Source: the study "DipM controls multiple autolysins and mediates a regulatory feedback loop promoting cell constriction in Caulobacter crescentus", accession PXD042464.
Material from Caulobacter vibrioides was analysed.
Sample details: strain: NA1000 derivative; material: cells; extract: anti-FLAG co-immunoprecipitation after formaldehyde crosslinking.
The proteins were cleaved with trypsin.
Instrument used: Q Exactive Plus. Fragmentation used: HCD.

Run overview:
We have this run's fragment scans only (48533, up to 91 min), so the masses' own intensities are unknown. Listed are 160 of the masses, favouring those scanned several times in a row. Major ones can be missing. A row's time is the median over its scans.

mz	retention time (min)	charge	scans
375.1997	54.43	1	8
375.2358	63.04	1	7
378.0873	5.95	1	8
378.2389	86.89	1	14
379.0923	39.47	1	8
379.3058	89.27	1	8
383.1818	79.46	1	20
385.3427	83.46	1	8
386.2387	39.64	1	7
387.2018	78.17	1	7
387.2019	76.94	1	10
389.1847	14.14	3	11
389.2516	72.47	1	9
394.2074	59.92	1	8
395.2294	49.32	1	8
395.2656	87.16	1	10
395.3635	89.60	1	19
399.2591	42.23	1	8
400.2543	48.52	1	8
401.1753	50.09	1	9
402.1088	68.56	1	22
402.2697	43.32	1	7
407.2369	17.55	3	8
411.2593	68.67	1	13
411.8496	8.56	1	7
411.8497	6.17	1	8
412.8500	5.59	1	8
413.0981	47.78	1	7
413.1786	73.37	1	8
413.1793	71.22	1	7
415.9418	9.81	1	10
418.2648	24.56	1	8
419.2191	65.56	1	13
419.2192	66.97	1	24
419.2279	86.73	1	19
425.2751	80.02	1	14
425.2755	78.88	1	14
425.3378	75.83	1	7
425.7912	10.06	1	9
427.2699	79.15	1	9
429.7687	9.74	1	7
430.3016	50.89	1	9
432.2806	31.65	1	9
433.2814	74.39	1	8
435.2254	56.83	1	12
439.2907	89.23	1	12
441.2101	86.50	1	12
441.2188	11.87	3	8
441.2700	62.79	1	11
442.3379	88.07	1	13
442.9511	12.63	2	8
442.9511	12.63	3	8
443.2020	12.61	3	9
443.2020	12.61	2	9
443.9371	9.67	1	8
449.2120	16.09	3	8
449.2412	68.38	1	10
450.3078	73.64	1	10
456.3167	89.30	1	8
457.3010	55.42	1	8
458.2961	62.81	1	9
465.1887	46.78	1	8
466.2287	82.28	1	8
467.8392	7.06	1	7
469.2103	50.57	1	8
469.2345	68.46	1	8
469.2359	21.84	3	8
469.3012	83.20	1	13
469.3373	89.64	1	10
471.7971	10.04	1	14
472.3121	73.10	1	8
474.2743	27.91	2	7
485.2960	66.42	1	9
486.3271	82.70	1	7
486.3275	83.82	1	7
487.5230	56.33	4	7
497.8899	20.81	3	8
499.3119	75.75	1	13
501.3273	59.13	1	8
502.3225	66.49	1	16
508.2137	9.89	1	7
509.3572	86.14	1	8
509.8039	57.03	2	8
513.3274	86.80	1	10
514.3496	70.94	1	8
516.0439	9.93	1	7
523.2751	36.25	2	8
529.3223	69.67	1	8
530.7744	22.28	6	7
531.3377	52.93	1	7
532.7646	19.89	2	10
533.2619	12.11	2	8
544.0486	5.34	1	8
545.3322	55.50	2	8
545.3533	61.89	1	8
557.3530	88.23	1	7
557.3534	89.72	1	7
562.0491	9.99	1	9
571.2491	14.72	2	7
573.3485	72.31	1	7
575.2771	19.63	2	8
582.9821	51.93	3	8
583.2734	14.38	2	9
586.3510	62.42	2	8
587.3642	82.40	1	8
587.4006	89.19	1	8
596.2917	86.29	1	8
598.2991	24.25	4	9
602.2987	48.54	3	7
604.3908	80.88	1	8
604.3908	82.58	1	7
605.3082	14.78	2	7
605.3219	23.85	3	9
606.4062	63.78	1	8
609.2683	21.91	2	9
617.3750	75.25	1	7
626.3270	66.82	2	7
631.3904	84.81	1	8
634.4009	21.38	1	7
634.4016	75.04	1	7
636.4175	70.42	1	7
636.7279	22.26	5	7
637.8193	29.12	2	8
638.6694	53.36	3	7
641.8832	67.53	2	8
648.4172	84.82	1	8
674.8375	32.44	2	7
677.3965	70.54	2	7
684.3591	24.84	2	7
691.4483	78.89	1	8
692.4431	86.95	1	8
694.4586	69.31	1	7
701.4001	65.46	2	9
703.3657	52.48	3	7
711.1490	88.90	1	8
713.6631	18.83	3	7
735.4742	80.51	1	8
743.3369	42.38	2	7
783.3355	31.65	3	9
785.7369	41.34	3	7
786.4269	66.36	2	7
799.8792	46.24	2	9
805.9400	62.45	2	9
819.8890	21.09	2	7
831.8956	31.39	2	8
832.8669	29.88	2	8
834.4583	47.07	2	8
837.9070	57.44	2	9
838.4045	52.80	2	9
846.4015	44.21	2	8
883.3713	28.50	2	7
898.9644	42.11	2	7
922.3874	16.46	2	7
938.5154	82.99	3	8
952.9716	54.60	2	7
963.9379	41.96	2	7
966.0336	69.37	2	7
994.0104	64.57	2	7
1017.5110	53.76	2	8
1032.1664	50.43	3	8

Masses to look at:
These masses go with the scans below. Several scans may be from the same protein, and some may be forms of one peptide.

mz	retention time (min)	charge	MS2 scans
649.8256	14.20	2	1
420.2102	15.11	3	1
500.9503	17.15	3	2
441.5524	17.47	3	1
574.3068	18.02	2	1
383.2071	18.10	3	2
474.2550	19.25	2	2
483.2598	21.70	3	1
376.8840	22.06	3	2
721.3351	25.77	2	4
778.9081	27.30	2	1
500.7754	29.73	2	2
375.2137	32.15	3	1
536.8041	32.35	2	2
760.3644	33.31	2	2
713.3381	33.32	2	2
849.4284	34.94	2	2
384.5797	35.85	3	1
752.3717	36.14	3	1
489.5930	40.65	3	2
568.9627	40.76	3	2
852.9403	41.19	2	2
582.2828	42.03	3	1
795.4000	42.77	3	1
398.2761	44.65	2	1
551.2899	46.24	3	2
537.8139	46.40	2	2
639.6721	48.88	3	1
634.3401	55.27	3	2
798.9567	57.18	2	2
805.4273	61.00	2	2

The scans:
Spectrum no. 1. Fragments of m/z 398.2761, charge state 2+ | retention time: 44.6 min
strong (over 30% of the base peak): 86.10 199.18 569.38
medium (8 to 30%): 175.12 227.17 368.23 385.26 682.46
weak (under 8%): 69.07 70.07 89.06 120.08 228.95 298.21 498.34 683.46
Peptide matches:
1. IIALPLR	0.99
Protein: Nitrogen assimilation regulatory protein ntrX (ntrX, A0A0H3C963)
Labelled peaks: 70.07 is immonium P, 86.10 is immonium L/I, 175.12 is y1, 199.18 is a2, 227.17 is b2, 298.21 is b3, 368.23 is y3-NH3, 385.26 is y3, 498.34 is y4, 569.38 is y5, 682.46 is y6

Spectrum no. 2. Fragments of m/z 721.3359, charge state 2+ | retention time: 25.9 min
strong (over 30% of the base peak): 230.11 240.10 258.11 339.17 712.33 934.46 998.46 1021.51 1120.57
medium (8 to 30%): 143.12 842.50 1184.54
Peptide matches:
1. QEVSPTYDSLM(ox)R	0.60
Protein: D-3-phosphoglycerate dehydrogenase (CCNA_03322, A0A0H3CCT7), if the peptide is right
Labelled peaks: 230.11 is a2, 240.10 is b2-H2O, 258.11 is b2, 339.17 is b3-H2O, 712.33 is p-H2O 2+, 934.46 is y8-CH4SO, 998.46 is y8, 1120.57 is y10-CH4SO, 1184.54 is y10

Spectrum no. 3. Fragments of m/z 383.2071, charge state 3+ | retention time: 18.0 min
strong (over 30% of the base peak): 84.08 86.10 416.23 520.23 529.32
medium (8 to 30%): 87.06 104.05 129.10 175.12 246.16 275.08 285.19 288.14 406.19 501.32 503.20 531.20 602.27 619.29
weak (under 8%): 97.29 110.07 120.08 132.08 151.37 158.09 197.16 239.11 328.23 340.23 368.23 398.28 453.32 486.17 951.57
Peptide matches:
1. KGVMIVNC(cam)AR	0.99
Protein: D-3-phosphoglycerate dehydrogenase (CCNA_03322, A0A0H3CCT7)
Labelled peaks: 84.08 is immonium K-NH3, 86.10 is immonium L/I, 87.06 is immonium N, 104.05 is immonium M, 158.09 is y1-NH3, 175.12 is y1, 246.16 is y2, 275.08 is internal NC(cam), 285.19 is b3, 288.14 is internal GVM, 406.19 is y3, 416.23 is b4, 501.32 is a5, 503.20 is y4-NH3, 520.23 is y4, 529.32 is b5, 602.27 is y5-NH3, 619.29 is y5

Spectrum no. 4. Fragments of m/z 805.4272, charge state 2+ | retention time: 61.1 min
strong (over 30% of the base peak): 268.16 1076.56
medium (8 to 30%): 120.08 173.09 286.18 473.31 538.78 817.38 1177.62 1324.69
Peptide matches:
1. ATIFTPDDYLGGVIK	0.90
Protein: Elongation factor 4 (lepA, B8H2Z7)
Labelled peaks: 120.08 is immonium F, 173.09 is b2, 268.16 is b3-H2O, 286.18 is b3, 473.31 is y5, 538.78 is y10 2+, 1076.56 is y10, 1177.62 is y11, 1324.69 is y12

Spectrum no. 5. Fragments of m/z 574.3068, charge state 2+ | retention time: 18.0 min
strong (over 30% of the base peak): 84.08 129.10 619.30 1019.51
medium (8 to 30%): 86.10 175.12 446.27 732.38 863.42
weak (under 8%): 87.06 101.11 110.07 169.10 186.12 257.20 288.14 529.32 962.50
Same neutral mass as scan 3, in a different charge state and at about the same time. Recurring here: scan 3's b5, y1 and y5.
Peptide matches:
1. KGVMIVNC(cam)AR	0.99
Protein: D-3-phosphoglycerate dehydrogenase (CCNA_03322, A0A0H3CCT7)
Labelled peaks: 84.08 is immonium K-NH3, 86.10 is immonium L/I, 87.06 is immonium N, 101.11 is a1, 169.10 is b2-NH3, 175.12 is y1, 186.12 is b2, 257.20 is a3, 288.14 is internal GVM, 529.32 is b5, 619.30 is y5, 732.38 is y6, 863.42 is y7, 962.50 is y8, 1019.51 is y9

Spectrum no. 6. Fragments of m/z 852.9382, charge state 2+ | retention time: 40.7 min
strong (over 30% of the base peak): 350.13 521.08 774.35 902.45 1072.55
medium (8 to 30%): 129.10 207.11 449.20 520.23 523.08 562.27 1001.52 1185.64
Peptide matches:
1. AYDVALAVKPDWSNR	0.99
Protein: thioredoxin-dependent peroxiredoxin (CCNA_01745, A0A0H3C7B2)
Labelled peaks: 207.11 is a2, 350.13 is b3, 449.20 is b4, 520.23 is b5, 562.27 is y4, 774.35 is y6, 902.45 is y7, 1001.52 is y8, 1072.55 is y9, 1185.64 is y10

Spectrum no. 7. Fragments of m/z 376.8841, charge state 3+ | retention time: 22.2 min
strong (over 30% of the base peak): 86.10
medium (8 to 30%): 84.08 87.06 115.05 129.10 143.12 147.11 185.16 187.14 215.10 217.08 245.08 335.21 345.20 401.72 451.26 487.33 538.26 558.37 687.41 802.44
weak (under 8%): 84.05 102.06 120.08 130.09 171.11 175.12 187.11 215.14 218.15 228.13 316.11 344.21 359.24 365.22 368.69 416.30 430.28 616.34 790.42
Peptide matches:
1. GGLVDEAALRK	0.99
Protein: D-3-phosphoglycerate dehydrogenase (CCNA_03322, A0A0H3CCT7)
Labelled peaks: 84.05 is immonium E-H2O, 84.08 is immonium K-NH3, 86.10 is immonium L/I, 87.06 is a2, 102.06 is immonium E, 115.05 is b2, 129.10 is y1-H2O, 130.09 is y1-NH3, 143.12 is internal GL-CO, 147.11 is y1, 171.11 is internal GL, 187.11 is internal VD-CO, 215.10 is internal VD, 217.08 is internal DE-CO, 228.13 is b3, 245.08 is internal DE, 316.11 is internal DEA, 335.21 is y6-H2O 2+, 344.21 is y6 2+, 401.72 is y7 2+, 416.30 is y3, 451.26 is y8 2+, 487.33 is y4, 558.37 is y5, 687.41 is y6, 802.44 is y7

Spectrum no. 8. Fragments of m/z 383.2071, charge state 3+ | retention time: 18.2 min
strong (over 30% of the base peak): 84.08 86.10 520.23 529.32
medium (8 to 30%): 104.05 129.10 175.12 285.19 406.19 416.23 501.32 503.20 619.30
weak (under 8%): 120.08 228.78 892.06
The same precursor as scan 3 and at about the same time. Recurring here: that scan's b3, b4, b5, y1, y3, y4 and y5.
Peptide matches:
1. KGVMIVNC(cam)AR	0.99
Protein: D-3-phosphoglycerate dehydrogenase (CCNA_03322, A0A0H3CCT7)
Labelled peaks: 84.08 is immonium K-NH3, 86.10 is immonium L/I, 104.05 is immonium M, 175.12 is y1, 285.19 is b3, 406.19 is y3, 416.23 is b4, 501.32 is a5, 503.20 is y4-NH3, 520.23 is y4, 529.32 is b5, 619.30 is y5

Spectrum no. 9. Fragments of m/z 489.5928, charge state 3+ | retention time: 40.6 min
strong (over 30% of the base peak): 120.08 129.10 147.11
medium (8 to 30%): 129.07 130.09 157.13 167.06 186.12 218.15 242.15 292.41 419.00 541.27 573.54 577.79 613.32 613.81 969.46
Peptide matches:
1. GALAGKDFDFNLAK	0.99
Protein: thioredoxin-dependent peroxiredoxin (CCNA_01745, A0A0H3C7B2)
Labelled peaks: 120.08 is immonium F, 129.07 is b2, 129.10 is y1-H2O, 130.09 is y1-NH3, 147.11 is y1, 186.12 is internal GK, 218.15 is y2, 242.15 is b3, 577.79 is y10 2+, 969.46 is y8

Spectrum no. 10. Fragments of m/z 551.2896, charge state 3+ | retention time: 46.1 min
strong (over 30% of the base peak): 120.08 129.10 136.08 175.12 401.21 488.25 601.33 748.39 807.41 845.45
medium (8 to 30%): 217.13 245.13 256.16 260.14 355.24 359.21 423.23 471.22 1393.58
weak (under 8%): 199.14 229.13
Peptide matches:
1. MKVVAYDPFLSPER	0.98
Protein: D-3-phosphoglycerate dehydrogenase (CCNA_03322, A0A0H3CCT7)
Labelled peaks: 120.08 is immonium F, 136.08 is immonium Y, 175.12 is y1, 199.14 is internal VV, 217.13 is internal PF-CO, 245.13 is internal PF, 260.14 is b2, 359.21 is b3, 401.21 is y3, 423.23 is y7 2+, 471.22 is y4-NH3, 488.25 is y4, 601.33 is y5, 748.39 is y6, 807.41 is b7, 845.45 is y7

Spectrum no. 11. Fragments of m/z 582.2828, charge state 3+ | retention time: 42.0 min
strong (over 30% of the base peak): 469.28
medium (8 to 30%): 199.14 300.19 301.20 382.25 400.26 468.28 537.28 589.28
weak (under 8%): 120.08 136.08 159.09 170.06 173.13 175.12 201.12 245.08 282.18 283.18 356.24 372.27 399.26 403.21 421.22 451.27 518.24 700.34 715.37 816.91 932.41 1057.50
Peptide matches:
1. AHGGTLYLDEVADMPR	0.99
Protein: Nitrogen assimilation regulatory protein ntrX (ntrX, A0A0H3C963)
Labelled peaks: 136.08 is immonium Y, 175.12 is y1, 403.21 is y3, 518.24 is y4, 537.28 is b6, 589.28 is y5, 700.34 is b7, 932.41 is y8, 1057.50 is b10

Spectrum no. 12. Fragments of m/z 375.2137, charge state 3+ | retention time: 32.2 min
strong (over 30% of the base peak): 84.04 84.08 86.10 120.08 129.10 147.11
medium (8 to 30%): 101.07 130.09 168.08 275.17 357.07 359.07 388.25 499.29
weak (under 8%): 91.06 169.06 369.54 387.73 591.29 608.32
Peptide matches:
1. QGFKFQLGAK	0.90
Protein: Dihydrolipoyl dehydrogenase (CCNA_00346, A0A0H3C3C8)
Labelled peaks: 84.04 is immonium Q-NH3, 84.08 is immonium K-NH3, 86.10 is immonium L/I, 101.07 is a1, 120.08 is immonium F, 129.10 is y1-H2O, 130.09 is y1-NH3, 147.11 is y1, 168.08 is b2-H2O, 169.06 is b2-NH3, 275.17 is y3, 369.54 is p-NH3 3+, 387.73 is y7-NH3 2+, 388.25 is y4, 499.29 is y5-NH3, 591.29 is b5-NH3, 608.32 is b5

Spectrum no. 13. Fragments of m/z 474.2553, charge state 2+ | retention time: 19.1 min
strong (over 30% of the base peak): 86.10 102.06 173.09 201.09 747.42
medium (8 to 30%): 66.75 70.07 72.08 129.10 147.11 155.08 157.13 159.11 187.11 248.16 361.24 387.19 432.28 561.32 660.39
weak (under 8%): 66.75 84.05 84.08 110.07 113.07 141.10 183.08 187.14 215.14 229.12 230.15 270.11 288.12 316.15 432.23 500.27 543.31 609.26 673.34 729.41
Peptide matches:
1. AESVEALTK	0.99
Protein: Dihydrolipoyl dehydrogenase (CCNA_00346, A0A0H3C3C8)
Labelled peaks: 72.08 is immonium V, 84.05 is immonium E-H2O, 84.08 is immonium K-NH3, 86.10 is immonium L/I, 102.06 is immonium E, 129.10 is y1-H2O, 147.11 is y1, 159.11 is internal SV-CO, 173.09 is a2, 183.08 is b2-H2O, 187.11 is internal SV, 187.14 is internal LT-CO, 201.09 is b2, 215.14 is internal LT, 229.12 is internal VE, 230.15 is y2-H2O, 248.16 is y2, 270.11 is b3-H2O, 288.12 is b3, 316.15 is internal ESV, 361.24 is y3, 387.19 is b4, 432.28 is y4, 543.31 is y5-H2O, 561.32 is y5, 660.39 is y6, 729.41 is y7-H2O, 747.42 is y7

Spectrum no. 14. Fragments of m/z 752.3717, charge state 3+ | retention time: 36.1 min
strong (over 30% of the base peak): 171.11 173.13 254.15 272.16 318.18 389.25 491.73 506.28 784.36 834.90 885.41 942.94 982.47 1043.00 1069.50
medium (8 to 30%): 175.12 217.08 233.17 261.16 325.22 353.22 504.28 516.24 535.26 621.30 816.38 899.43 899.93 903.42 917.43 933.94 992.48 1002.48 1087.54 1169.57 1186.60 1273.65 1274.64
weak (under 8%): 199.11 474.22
Peptide matches:
1. GITVSESRQEVSPTYDSLMR	0.99
Protein: D-3-phosphoglycerate dehydrogenase (CCNA_03322, A0A0H3CCT7)
Labelled peaks: 171.11 is b2, 175.12 is y1, 199.11 is internal PT, 217.08 is internal SE, 254.15 is b3-H2O, 272.16 is b3, 353.22 is b4-H2O, 491.73 is y8 2+, 506.28 is y4, 535.26 is y9 2+, 621.30 is y5, 784.36 is y6, 834.90 is y14 2+, 885.41 is y7, 899.43 is y15 2+, 933.94 is y16-H2O 2+, 942.94 is y16 2+, 982.47 is y8, 992.48 is y17 2+, 1043.00 is y18 2+, 1069.50 is y9, 1087.54 is b10, 1169.57 is b11-NH3, 1186.60 is b11, 1273.65 is b12

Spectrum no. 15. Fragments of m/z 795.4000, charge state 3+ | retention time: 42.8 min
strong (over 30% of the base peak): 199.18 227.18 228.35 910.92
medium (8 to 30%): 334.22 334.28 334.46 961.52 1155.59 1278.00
Peptide matches:
1. ILLSHTDGNFMGHVQQTMGAVK	0.60
Protein: thioredoxin-dependent peroxiredoxin (CCNA_01745, A0A0H3C7B2), if the peptide is right
Labelled peaks: 199.18 is a2, 227.18 is b2, 910.92 is y17 2+, 961.52 is y9, 1155.59 is y11

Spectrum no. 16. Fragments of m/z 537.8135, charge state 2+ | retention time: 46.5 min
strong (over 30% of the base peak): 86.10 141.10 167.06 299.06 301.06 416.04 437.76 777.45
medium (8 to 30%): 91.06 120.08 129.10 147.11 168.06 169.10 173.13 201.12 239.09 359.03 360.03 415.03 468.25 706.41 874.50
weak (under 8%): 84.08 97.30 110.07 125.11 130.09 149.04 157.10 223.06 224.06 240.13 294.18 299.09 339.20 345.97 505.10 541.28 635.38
Peptide matches:
1. LSPAAVEIFK	0.99
Protein: D-3-phosphoglycerate dehydrogenase (CCNA_03322, A0A0H3CCT7)
Labelled peaks: 84.08 is immonium K-NH3, 86.10 is immonium L/I, 120.08 is immonium F, 129.10 is y1-H2O, 130.09 is y1-NH3, 147.11 is y1, 173.13 is a2, 201.12 is b2, 240.13 is internal PAA, 294.18 is y2, 339.20 is internal PAAV, 437.76 is y8 2+, 468.25 is internal PAAVE, 635.38 is y5, 706.41 is y6, 777.45 is y7, 874.50 is y8

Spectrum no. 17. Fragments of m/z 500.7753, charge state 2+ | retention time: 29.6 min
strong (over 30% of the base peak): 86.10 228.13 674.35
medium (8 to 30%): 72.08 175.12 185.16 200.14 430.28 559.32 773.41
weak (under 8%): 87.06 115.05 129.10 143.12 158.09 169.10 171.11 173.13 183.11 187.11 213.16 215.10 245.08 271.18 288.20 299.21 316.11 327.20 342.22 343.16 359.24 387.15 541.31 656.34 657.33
Relative to scan 7, this peptide measures about 128.09 Da lighter. The peaks in common include that scan's b2 and b3. Moved by the same mass: scan 7's y3 to 288.20 (y2 here), y4 to 359.24 (y3 here), y5 to 430.28 (y4 here), y6 to 559.32 (y5 here), y7 to 674.35 (y6 here).
Peptide matches:
1. GGLVDEAALR	0.99
Protein: D-3-phosphoglycerate dehydrogenase (CCNA_03322, A0A0H3CCT7)
Labelled peaks: 72.08 is immonium V, 86.10 is immonium L/I, 87.06 is a2, 115.05 is b2, 143.12 is internal GL-CO, 158.09 is y1-NH3, 171.11 is internal GL, 175.12 is y1, 185.16 is internal LV-CO, 187.11 is internal VD-CO, 200.14 is a3, 213.16 is internal LV, 215.10 is internal VD, 228.13 is b3, 245.08 is internal DE, 271.18 is y2-NH3, 288.20 is y2, 299.21 is a4, 316.11 is internal DEA, 327.20 is b4, 342.22 is y3-NH3, 359.24 is y3, 387.15 is internal DEAA, 430.28 is y4, 541.31 is y5-H2O, 559.32 is y5, 656.34 is y6-H2O, 674.35 is y6, 773.41 is y7

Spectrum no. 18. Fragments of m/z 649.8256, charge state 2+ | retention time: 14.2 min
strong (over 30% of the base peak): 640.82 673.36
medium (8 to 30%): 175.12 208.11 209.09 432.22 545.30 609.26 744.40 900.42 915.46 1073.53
Peptide matches:
1. QPSAGNAGAIGAER	0.99
Protein: Nitrogen assimilation regulatory protein ntrX (ntrX, A0A0H3C963)
Labelled peaks: 175.12 is y1, 208.11 is b2-H2O, 209.09 is b2-NH3, 432.22 is y4, 545.30 is y5, 609.26 is b7-NH3, 640.82 is p-H2O 2+, 673.36 is y7, 744.40 is y8, 915.46 is y10, 1073.53 is y12

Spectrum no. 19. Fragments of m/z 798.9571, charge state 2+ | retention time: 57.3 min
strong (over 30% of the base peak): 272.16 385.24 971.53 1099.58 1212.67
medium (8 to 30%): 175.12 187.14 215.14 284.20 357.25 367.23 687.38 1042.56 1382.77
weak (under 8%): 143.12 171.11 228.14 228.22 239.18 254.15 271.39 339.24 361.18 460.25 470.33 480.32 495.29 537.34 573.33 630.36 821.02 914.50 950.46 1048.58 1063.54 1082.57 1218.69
Peptide matches:
1. TLGLIGAGNIGGIVADR	0.99
Protein: D-3-phosphoglycerate dehydrogenase (CCNA_03322, A0A0H3CCT7)
Labelled peaks: 143.12 is internal LG-CO, 171.11 is internal LG, 175.12 is y1, 187.14 is a2, 215.14 is b2, 228.14 is internal NI, 254.15 is b3-H2O, 272.16 is b3, 284.20 is internal LGL, 357.25 is a4, 361.18 is y3, 367.23 is b4-H2O, 385.24 is b4, 460.25 is y4, 480.32 is b5-H2O, 537.34 is b6-H2O, 573.33 is y5, 630.36 is y6, 687.38 is y7, 914.50 is y9, 971.53 is y10, 1042.56 is y11, 1082.57 is y12-NH3, 1099.58 is y12, 1212.67 is y13, 1382.77 is y15

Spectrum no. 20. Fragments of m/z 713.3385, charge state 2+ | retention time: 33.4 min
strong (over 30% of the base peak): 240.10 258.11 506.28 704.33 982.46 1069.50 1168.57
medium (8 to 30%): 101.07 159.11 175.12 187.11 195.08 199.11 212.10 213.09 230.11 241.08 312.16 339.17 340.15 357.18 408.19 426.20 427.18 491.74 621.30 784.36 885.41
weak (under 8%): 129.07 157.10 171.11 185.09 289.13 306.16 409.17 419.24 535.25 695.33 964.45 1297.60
Compared with scan 14, this peptide measures about 829.43 Da lighter. The peaks in common include that scan's y4, y5, y6, y7, y8, y8 2+, y9 and y9 2+. Moved by the same mass: scan 14's b10 to 258.11 (b2 here), b11 to 357.18 (b3 here).
Peptide matches:
1. QEVSPTYDSLMR	0.99
Protein: D-3-phosphoglycerate dehydrogenase (CCNA_03322, A0A0H3CCT7)
Labelled peaks: 101.07 is a1, 157.10 is internal SP-CO, 159.11 is internal VS-CO, 171.11 is internal PT-CO, 175.12 is y1, 185.09 is internal SP, 187.11 is internal VS, 199.11 is internal PT, 230.11 is a2, 240.10 is b2-H2O, 241.08 is b2-NH3, 258.11 is b2, 289.13 is y2-NH3, 306.16 is y2, 339.17 is b3-H2O, 340.15 is b3-NH3, 357.18 is b3, 419.24 is y3, 426.20 is b4-H2O, 427.18 is b4-NH3, 491.74 is y8 2+, 506.28 is y4, 535.25 is y9 2+, 621.30 is y5, 704.33 is p-H2O 2+, 784.36 is y6, 885.41 is y7, 964.45 is y8-H2O, 982.46 is y8, 1069.50 is y9, 1168.57 is y10

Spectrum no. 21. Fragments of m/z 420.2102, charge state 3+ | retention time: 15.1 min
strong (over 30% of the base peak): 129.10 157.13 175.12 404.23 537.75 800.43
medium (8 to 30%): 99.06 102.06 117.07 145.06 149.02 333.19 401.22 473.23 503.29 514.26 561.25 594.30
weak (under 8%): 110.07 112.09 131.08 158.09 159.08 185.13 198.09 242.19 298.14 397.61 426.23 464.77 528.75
Peptide matches:
1. AIERLDC(cam)PER	0.99
Protein: Exported protein (CCNA_01521, A0A0H3C6U0)
Labelled peaks: 102.06 is immonium E, 112.09 is immonium R-NH3, 157.13 is a2, 158.09 is y1-NH3, 175.12 is y1, 185.13 is b2, 401.22 is y3, 473.23 is y7 2+, 528.75 is y8-H2O 2+, 537.75 is y8 2+, 561.25 is y4, 594.30 is y9 2+
Apparently also in the isolation window: GSAIKPAEVASAR [z=3] - 145.06 is b2, 333.19 is y3, 404.23 is y4, 503.29 is y5, 800.43 is y8

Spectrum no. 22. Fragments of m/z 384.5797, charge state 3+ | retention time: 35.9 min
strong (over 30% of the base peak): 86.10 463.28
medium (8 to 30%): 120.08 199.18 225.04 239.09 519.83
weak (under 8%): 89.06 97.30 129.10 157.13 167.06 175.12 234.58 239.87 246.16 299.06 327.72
Peptide matches:
1. IIALPLREAR	0.90
Protein: Nitrogen assimilation regulatory protein ntrX (ntrX, A0A0H3C963)
Labelled peaks: 86.10 is immonium L/I, 175.12 is y1, 199.18 is a2, 246.16 is y2, 463.28 is y8 2+, 519.83 is y9 2+

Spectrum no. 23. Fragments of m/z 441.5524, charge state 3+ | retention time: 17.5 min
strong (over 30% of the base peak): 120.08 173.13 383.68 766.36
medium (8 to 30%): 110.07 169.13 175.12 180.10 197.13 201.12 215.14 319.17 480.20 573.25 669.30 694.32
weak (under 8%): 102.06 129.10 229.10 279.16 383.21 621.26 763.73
Peptide matches:
1. SLELNPGNDHAR	0.90
Protein: Beta-lactamase (CCNA_00611, A0A0H3C672)
Labelled peaks: 102.06 is immonium E, 110.07 is immonium H, 173.13 is a2, 175.12 is y1, 201.12 is b2, 383.21 is y3, 383.68 is y7 2+, 669.30 is y6, 766.36 is y7

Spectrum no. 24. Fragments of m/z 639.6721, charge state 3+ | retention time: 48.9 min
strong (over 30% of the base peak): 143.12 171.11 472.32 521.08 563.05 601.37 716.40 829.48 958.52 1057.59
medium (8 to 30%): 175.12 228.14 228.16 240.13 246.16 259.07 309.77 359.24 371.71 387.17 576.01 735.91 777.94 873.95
Peptide matches:
1. AVEM(ox)GVEKVELDELLAR	0.99
Protein: D-3-phosphoglycerate dehydrogenase (CCNA_03322, A0A0H3CCT7)
Labelled peaks: 143.12 is a2, 171.11 is b2, 175.12 is y1, 246.16 is y2, 359.24 is y3, 472.32 is y4, 601.37 is y5, 716.40 is y6, 735.91 is y13 2+, 829.48 is y7, 873.95 is y15 2+, 958.52 is y8, 1057.59 is y9

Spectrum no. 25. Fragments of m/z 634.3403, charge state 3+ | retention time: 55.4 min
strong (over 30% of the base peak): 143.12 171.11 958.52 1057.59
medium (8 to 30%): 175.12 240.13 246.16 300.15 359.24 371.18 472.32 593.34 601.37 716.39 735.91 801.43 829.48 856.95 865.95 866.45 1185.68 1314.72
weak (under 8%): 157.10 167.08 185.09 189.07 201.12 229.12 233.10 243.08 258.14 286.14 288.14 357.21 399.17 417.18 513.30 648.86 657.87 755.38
Against scan 24, this peptide measures about 16.00 Da lighter. Recurring here: that scan's y3, y4, y5, y6, y7, y8, y9 and y13 2+. Shifted by that mass, divided by the ion's charge: that scan's y15 2+ to 865.95.
Peptide matches:
1. AVEMGVEKVELDELLAR	0.99
Protein: D-3-phosphoglycerate dehydrogenase (CCNA_03322, A0A0H3CCT7)
Labelled peaks: 143.12 is a2, 157.10 is internal GV, 171.11 is b2, 175.12 is y1, 189.07 is internal MG, 201.12 is internal VE-CO, 229.12 is internal VE, 240.13 is internal EK-H2O, 246.16 is y2, 258.14 is internal EK, 286.14 is internal GVE, 288.14 is internal MGV, 300.15 is b3, 357.21 is internal VEK, 359.24 is y3, 417.18 is internal VEMG, 472.32 is y4, 593.34 is y10 2+, 601.37 is y5, 648.86 is y11-H2O 2+, 657.87 is y11 2+, 716.39 is y6, 735.91 is y13 2+, 801.43 is y14 2+, 829.48 is y7, 856.95 is y15-H2O 2+, 865.95 is y15 2+, 866.45 is y15 2+ iso1, 958.52 is y8, 1057.59 is y9, 1185.68 is y10, 1314.72 is y11

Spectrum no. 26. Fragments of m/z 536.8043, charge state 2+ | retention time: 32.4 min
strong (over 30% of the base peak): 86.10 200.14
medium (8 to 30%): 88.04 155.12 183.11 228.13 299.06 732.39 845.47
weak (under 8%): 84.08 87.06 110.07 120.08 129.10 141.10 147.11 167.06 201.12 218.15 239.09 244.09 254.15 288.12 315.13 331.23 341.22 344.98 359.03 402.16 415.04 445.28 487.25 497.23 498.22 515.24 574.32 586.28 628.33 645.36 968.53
Peptide matches:
1. NILSAENLAK	0.99
Protein: D-3-phosphoglycerate dehydrogenase (CCNA_03322, A0A0H3CCT7)
Labelled peaks: 84.08 is immonium K-NH3, 86.10 is immonium L/I, 87.06 is a1, 129.10 is y1-H2O, 147.11 is y1, 200.14 is a2, 201.12 is y2-NH3, 218.15 is y2, 228.13 is b2, 244.09 is internal EN, 288.12 is internal SAE, 315.13 is internal AEN, 331.23 is y3, 341.22 is b3, 402.16 is internal SAEN, 445.28 is y4, 574.32 is y5, 628.33 is b6, 645.36 is y6, 732.39 is y7, 845.47 is y8

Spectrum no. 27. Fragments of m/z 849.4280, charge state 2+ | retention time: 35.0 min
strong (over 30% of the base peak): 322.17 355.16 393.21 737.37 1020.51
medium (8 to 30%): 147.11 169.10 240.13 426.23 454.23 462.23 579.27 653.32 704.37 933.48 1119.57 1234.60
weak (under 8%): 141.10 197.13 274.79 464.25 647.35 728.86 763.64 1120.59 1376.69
Peptide matches:
1. (pyro)-QIPAADVSTQGGKWEK	0.99
Protein: D-3-phosphoglycerate dehydrogenase (CCNA_03322, A0A0H3CCT7)
Labelled peaks: 141.10 is internal PA-CO, 147.11 is y1, 169.10 is internal PA, 197.13 is a2, 240.13 is internal PAA, 322.17 is b3, 355.16 is internal PAAD, 393.21 is b4, 454.23 is internal PAADV, 462.23 is y3, 464.25 is b5, 579.27 is b6, 647.35 is y5, 653.32 is y12 2+, 704.37 is y6, 728.86 is y14-NH3 2+, 737.37 is y14 2+, 933.48 is y8, 1020.51 is y9, 1119.57 is y10, 1234.60 is y11, 1376.69 is y13

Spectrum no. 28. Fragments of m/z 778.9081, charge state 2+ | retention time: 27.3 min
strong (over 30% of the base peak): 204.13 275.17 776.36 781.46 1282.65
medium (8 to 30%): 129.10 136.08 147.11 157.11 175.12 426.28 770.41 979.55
Peptide matches:
1. RPTVIVDPTMGDAGK	0.90
Protein: pyridoxal kinase (CCNA_00256, A0A0H3C5I0)
Labelled peaks: 129.10 is y1-H2O, 147.11 is y1, 204.13 is y2, 275.17 is y3, 776.36 is y8, 781.46 is b7, 979.55 is b9, 1282.65 is b12

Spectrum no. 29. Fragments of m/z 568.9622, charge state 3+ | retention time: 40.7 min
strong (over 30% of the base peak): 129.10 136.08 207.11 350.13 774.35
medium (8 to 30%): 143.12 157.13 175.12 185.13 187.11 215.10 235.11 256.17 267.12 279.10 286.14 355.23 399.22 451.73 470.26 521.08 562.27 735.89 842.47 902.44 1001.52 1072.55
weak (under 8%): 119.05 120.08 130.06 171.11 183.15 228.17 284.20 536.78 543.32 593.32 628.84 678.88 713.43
The same neutral mass as scan 6, at another charge and at about the same time. The peaks in common include that scan's b3, y4, y6, y7, y8 and y9.
Peptide matches:
1. AYDVALAVKPDWSNR	0.99
Protein: thioredoxin-dependent peroxiredoxin (CCNA_01745, A0A0H3C7B2)
Labelled peaks: 136.08 is immonium Y, 143.12 is internal VA-CO, 157.13 is internal AL-CO, 171.11 is internal VA, 175.12 is y1, 185.13 is internal AL, 187.11 is internal DV-CO, 207.11 is a2, 215.10 is internal DV, 228.17 is internal VK, 235.11 is b2, 256.17 is internal ALA, 279.10 is internal YD, 284.20 is internal VAL, 286.14 is internal DVA, 350.13 is b3, 355.23 is internal VALA, 399.22 is internal DVAL, 451.73 is y7 2+, 536.78 is y9 2+, 562.27 is y4, 593.32 is y10 2+, 628.84 is y11 2+, 735.89 is y13 2+, 774.35 is y6, 902.44 is y7, 1001.52 is y8, 1072.55 is y9

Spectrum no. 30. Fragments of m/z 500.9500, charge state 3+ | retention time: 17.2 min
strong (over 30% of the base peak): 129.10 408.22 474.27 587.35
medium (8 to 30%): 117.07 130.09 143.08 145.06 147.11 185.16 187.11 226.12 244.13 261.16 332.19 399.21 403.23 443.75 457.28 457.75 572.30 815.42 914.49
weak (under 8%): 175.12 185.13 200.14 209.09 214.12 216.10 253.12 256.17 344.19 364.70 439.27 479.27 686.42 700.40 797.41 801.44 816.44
Peptide matches:
1. SGAKLDKDVIAAANK	0.99
Protein: D-3-phosphoglycerate dehydrogenase (CCNA_03322, A0A0H3CCT7)
Labelled peaks: 117.07 is a2, 129.10 is y1-H2O, 130.09 is y1-NH3, 143.08 is internal AA, 145.06 is b2, 147.11 is y1, 185.13 is internal IA, 200.14 is internal AK, 214.12 is internal AAA, 216.10 is b3, 244.13 is y2-NH3, 256.17 is internal IAA, 261.16 is y2, 332.19 is y3, 344.19 is b4, 399.21 is b8-H2O 2+, 403.23 is y4, 408.22 is b8 2+, 439.27 is b5-H2O, 457.75 is b9 2+, 474.27 is y5, 572.30 is b6, 587.35 is y6, 686.42 is y7, 700.40 is b7, 797.41 is b8-H2O, 801.44 is y8, 815.42 is b8, 914.49 is b9

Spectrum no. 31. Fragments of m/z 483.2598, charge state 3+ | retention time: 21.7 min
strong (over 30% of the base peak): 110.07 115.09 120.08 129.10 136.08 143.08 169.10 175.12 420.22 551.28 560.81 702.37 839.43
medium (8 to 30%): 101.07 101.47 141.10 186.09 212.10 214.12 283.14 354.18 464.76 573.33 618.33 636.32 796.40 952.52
Peptide matches:
1. AAANPALHEAVIDR	0.99
Protein: DUF2336 domain-containing protein (CCNA_02720, A0A0H3CBC6)
Labelled peaks: 110.07 is immonium H, 115.09 is a2, 141.10 is internal PA-CO, 143.08 is b2, 169.10 is internal PA, 175.12 is y1, 186.09 is internal AN, 212.10 is internal NP, 214.12 is b3, 283.14 is internal ANP, 354.18 is internal AANP, 420.22 is y7 2+, 560.81 is y10 2+, 573.33 is y5, 702.37 is y6, 839.43 is y7, 952.52 is y8

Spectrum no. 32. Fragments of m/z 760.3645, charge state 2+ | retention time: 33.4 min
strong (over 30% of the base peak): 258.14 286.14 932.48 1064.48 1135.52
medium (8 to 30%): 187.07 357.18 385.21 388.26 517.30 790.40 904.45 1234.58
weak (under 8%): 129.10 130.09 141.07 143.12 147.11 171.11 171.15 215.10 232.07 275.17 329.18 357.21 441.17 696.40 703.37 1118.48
Peptide matches:
1. ADVVAC(cam)NSWELQK	0.99
Protein: pyridoxal kinase (CCNA_00256, A0A0H3C5I0)
Labelled peaks: 129.10 is y1-H2O, 130.09 is y1-NH3, 143.12 is internal VA-CO, 147.11 is y1, 171.11 is internal VA, 187.07 is b2, 215.10 is internal DV, 232.07 is internal AC(cam), 258.14 is a3, 275.17 is y2, 286.14 is b3, 357.21 is a4, 385.21 is b4, 388.26 is y3, 517.30 is y4, 703.37 is y5, 790.40 is y6, 904.45 is y7, 1064.48 is y8, 1118.48 is y9-NH3, 1135.52 is y9, 1234.58 is y10

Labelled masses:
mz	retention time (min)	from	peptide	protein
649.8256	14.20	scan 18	QPSAGNAGAIGAER	ntrX
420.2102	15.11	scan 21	AIERLDC(cam)PER	Exported protein (A0A0H3C6U0)
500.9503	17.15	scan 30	SGAKLDKDVIAAANK	D-3-phosphoglycerate dehydrogenase (A0A0H3CCT7)
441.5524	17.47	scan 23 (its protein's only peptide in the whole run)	SLELNPGNDHAR	Beta-lactamase (A0A0H3C672) (rests on one peptide)
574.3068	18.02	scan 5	KGVMIVNC(cam)AR	D-3-phosphoglycerate dehydrogenase (A0A0H3CCT7)
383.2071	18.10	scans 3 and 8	KGVMIVNC(cam)AR	D-3-phosphoglycerate dehydrogenase (A0A0H3CCT7)
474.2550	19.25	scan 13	AESVEALTK	Dihydrolipoyl dehydrogenase (A0A0H3C3C8)
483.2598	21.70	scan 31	AAANPALHEAVIDR	DUF2336 domain-containing protein (A0A0H3CBC6)
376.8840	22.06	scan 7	GGLVDEAALRK	D-3-phosphoglycerate dehydrogenase (A0A0H3CCT7)
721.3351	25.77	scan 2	QEVSPTYDSLM(ox)R (uncertain)	D-3-phosphoglycerate dehydrogenase (A0A0H3CCT7), if the peptide is right
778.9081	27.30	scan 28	RPTVIVDPTMGDAGK	pyridoxal kinase (A0A0H3C5I0)
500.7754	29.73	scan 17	GGLVDEAALR	D-3-phosphoglycerate dehydrogenase (A0A0H3CCT7)
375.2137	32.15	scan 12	QGFKFQLGAK	Dihydrolipoyl dehydrogenase (A0A0H3C3C8)
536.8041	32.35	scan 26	NILSAENLAK	D-3-phosphoglycerate dehydrogenase (A0A0H3CCT7)
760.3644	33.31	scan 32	ADVVAC(cam)NSWELQK	pyridoxal kinase (A0A0H3C5I0)
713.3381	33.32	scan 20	QEVSPTYDSLMR	D-3-phosphoglycerate dehydrogenase (A0A0H3CCT7)
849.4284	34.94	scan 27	(pyro)-QIPAADVSTQGGKWEK	D-3-phosphoglycerate dehydrogenase (A0A0H3CCT7)
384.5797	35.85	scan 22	IIALPLREAR	ntrX
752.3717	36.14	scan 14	GITVSESRQEVSPTYDSLMR	D-3-phosphoglycerate dehydrogenase (A0A0H3CCT7)
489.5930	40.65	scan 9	GALAGKDFDFNLAK	thioredoxin-dependent peroxiredoxin (A0A0H3C7B2)
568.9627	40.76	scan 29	AYDVALAVKPDWSNR	thioredoxin-dependent peroxiredoxin (A0A0H3C7B2)
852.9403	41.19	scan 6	AYDVALAVKPDWSNR	thioredoxin-dependent peroxiredoxin (A0A0H3C7B2)
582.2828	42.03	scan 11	AHGGTLYLDEVADMPR	ntrX
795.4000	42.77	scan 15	ILLSHTDGNFMGHVQQTMGAVK (uncertain)	thioredoxin-dependent peroxiredoxin (A0A0H3C7B2), if the peptide is right
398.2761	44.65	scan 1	IIALPLR	ntrX
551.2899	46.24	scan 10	MKVVAYDPFLSPER	D-3-phosphoglycerate dehydrogenase (A0A0H3CCT7)
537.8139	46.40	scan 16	LSPAAVEIFK	D-3-phosphoglycerate dehydrogenase (A0A0H3CCT7)
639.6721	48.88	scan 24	AVEM(ox)GVEKVELDELLAR	D-3-phosphoglycerate dehydrogenase (A0A0H3CCT7)
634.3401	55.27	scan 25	AVEMGVEKVELDELLAR	D-3-phosphoglycerate dehydrogenase (A0A0H3CCT7)
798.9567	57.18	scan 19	TLGLIGAGNIGGIVADR	D-3-phosphoglycerate dehydrogenase (A0A0H3CCT7)
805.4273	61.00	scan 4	ATIFTPDDYLGGVIK	lepA

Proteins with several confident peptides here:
- Scans 1, 11, 18 and 22: 4 peptides of Nitrogen assimilation regulatory protein ntrX (ntrX, A0A0H3C963). These scans cover residues 230-245 and 388-411 of its 462 residues.
- Scans 3, 5, 7, 8, 10, 14, 16, 17, 19, 20, 24, 25, 26, 27 and 30: 12 peptides of D-3-phosphoglycerate dehydrogenase (CCNA_03322, A0A0H3CCT7). These scans cover residues 12-21, 52-66, 117-132, 144-160, 166-196, 212-221, 224-244 and 396-415 of its 526 residues. Scan 2 may belong here too.
- Scans 6, 9 and 29: 2 peptides of thioredoxin-dependent peroxiredoxin (CCNA_01745, A0A0H3C7B2). These scans cover residues 36-49 and 125-139 of its 177 residues. Scan 15 may belong here too.
- Scans 12 and 13: 2 peptides of Dihydrolipoyl dehydrogenase (CCNA_00346, A0A0H3C3C8). These scans cover residues 89-97 and 228-237 of its 466 residues.
- Scans 28 and 32: 2 peptides of pyridoxal kinase (CCNA_00256, A0A0H3C5I0). These scans cover residues 112-126 and 146-158 of its 283 residues.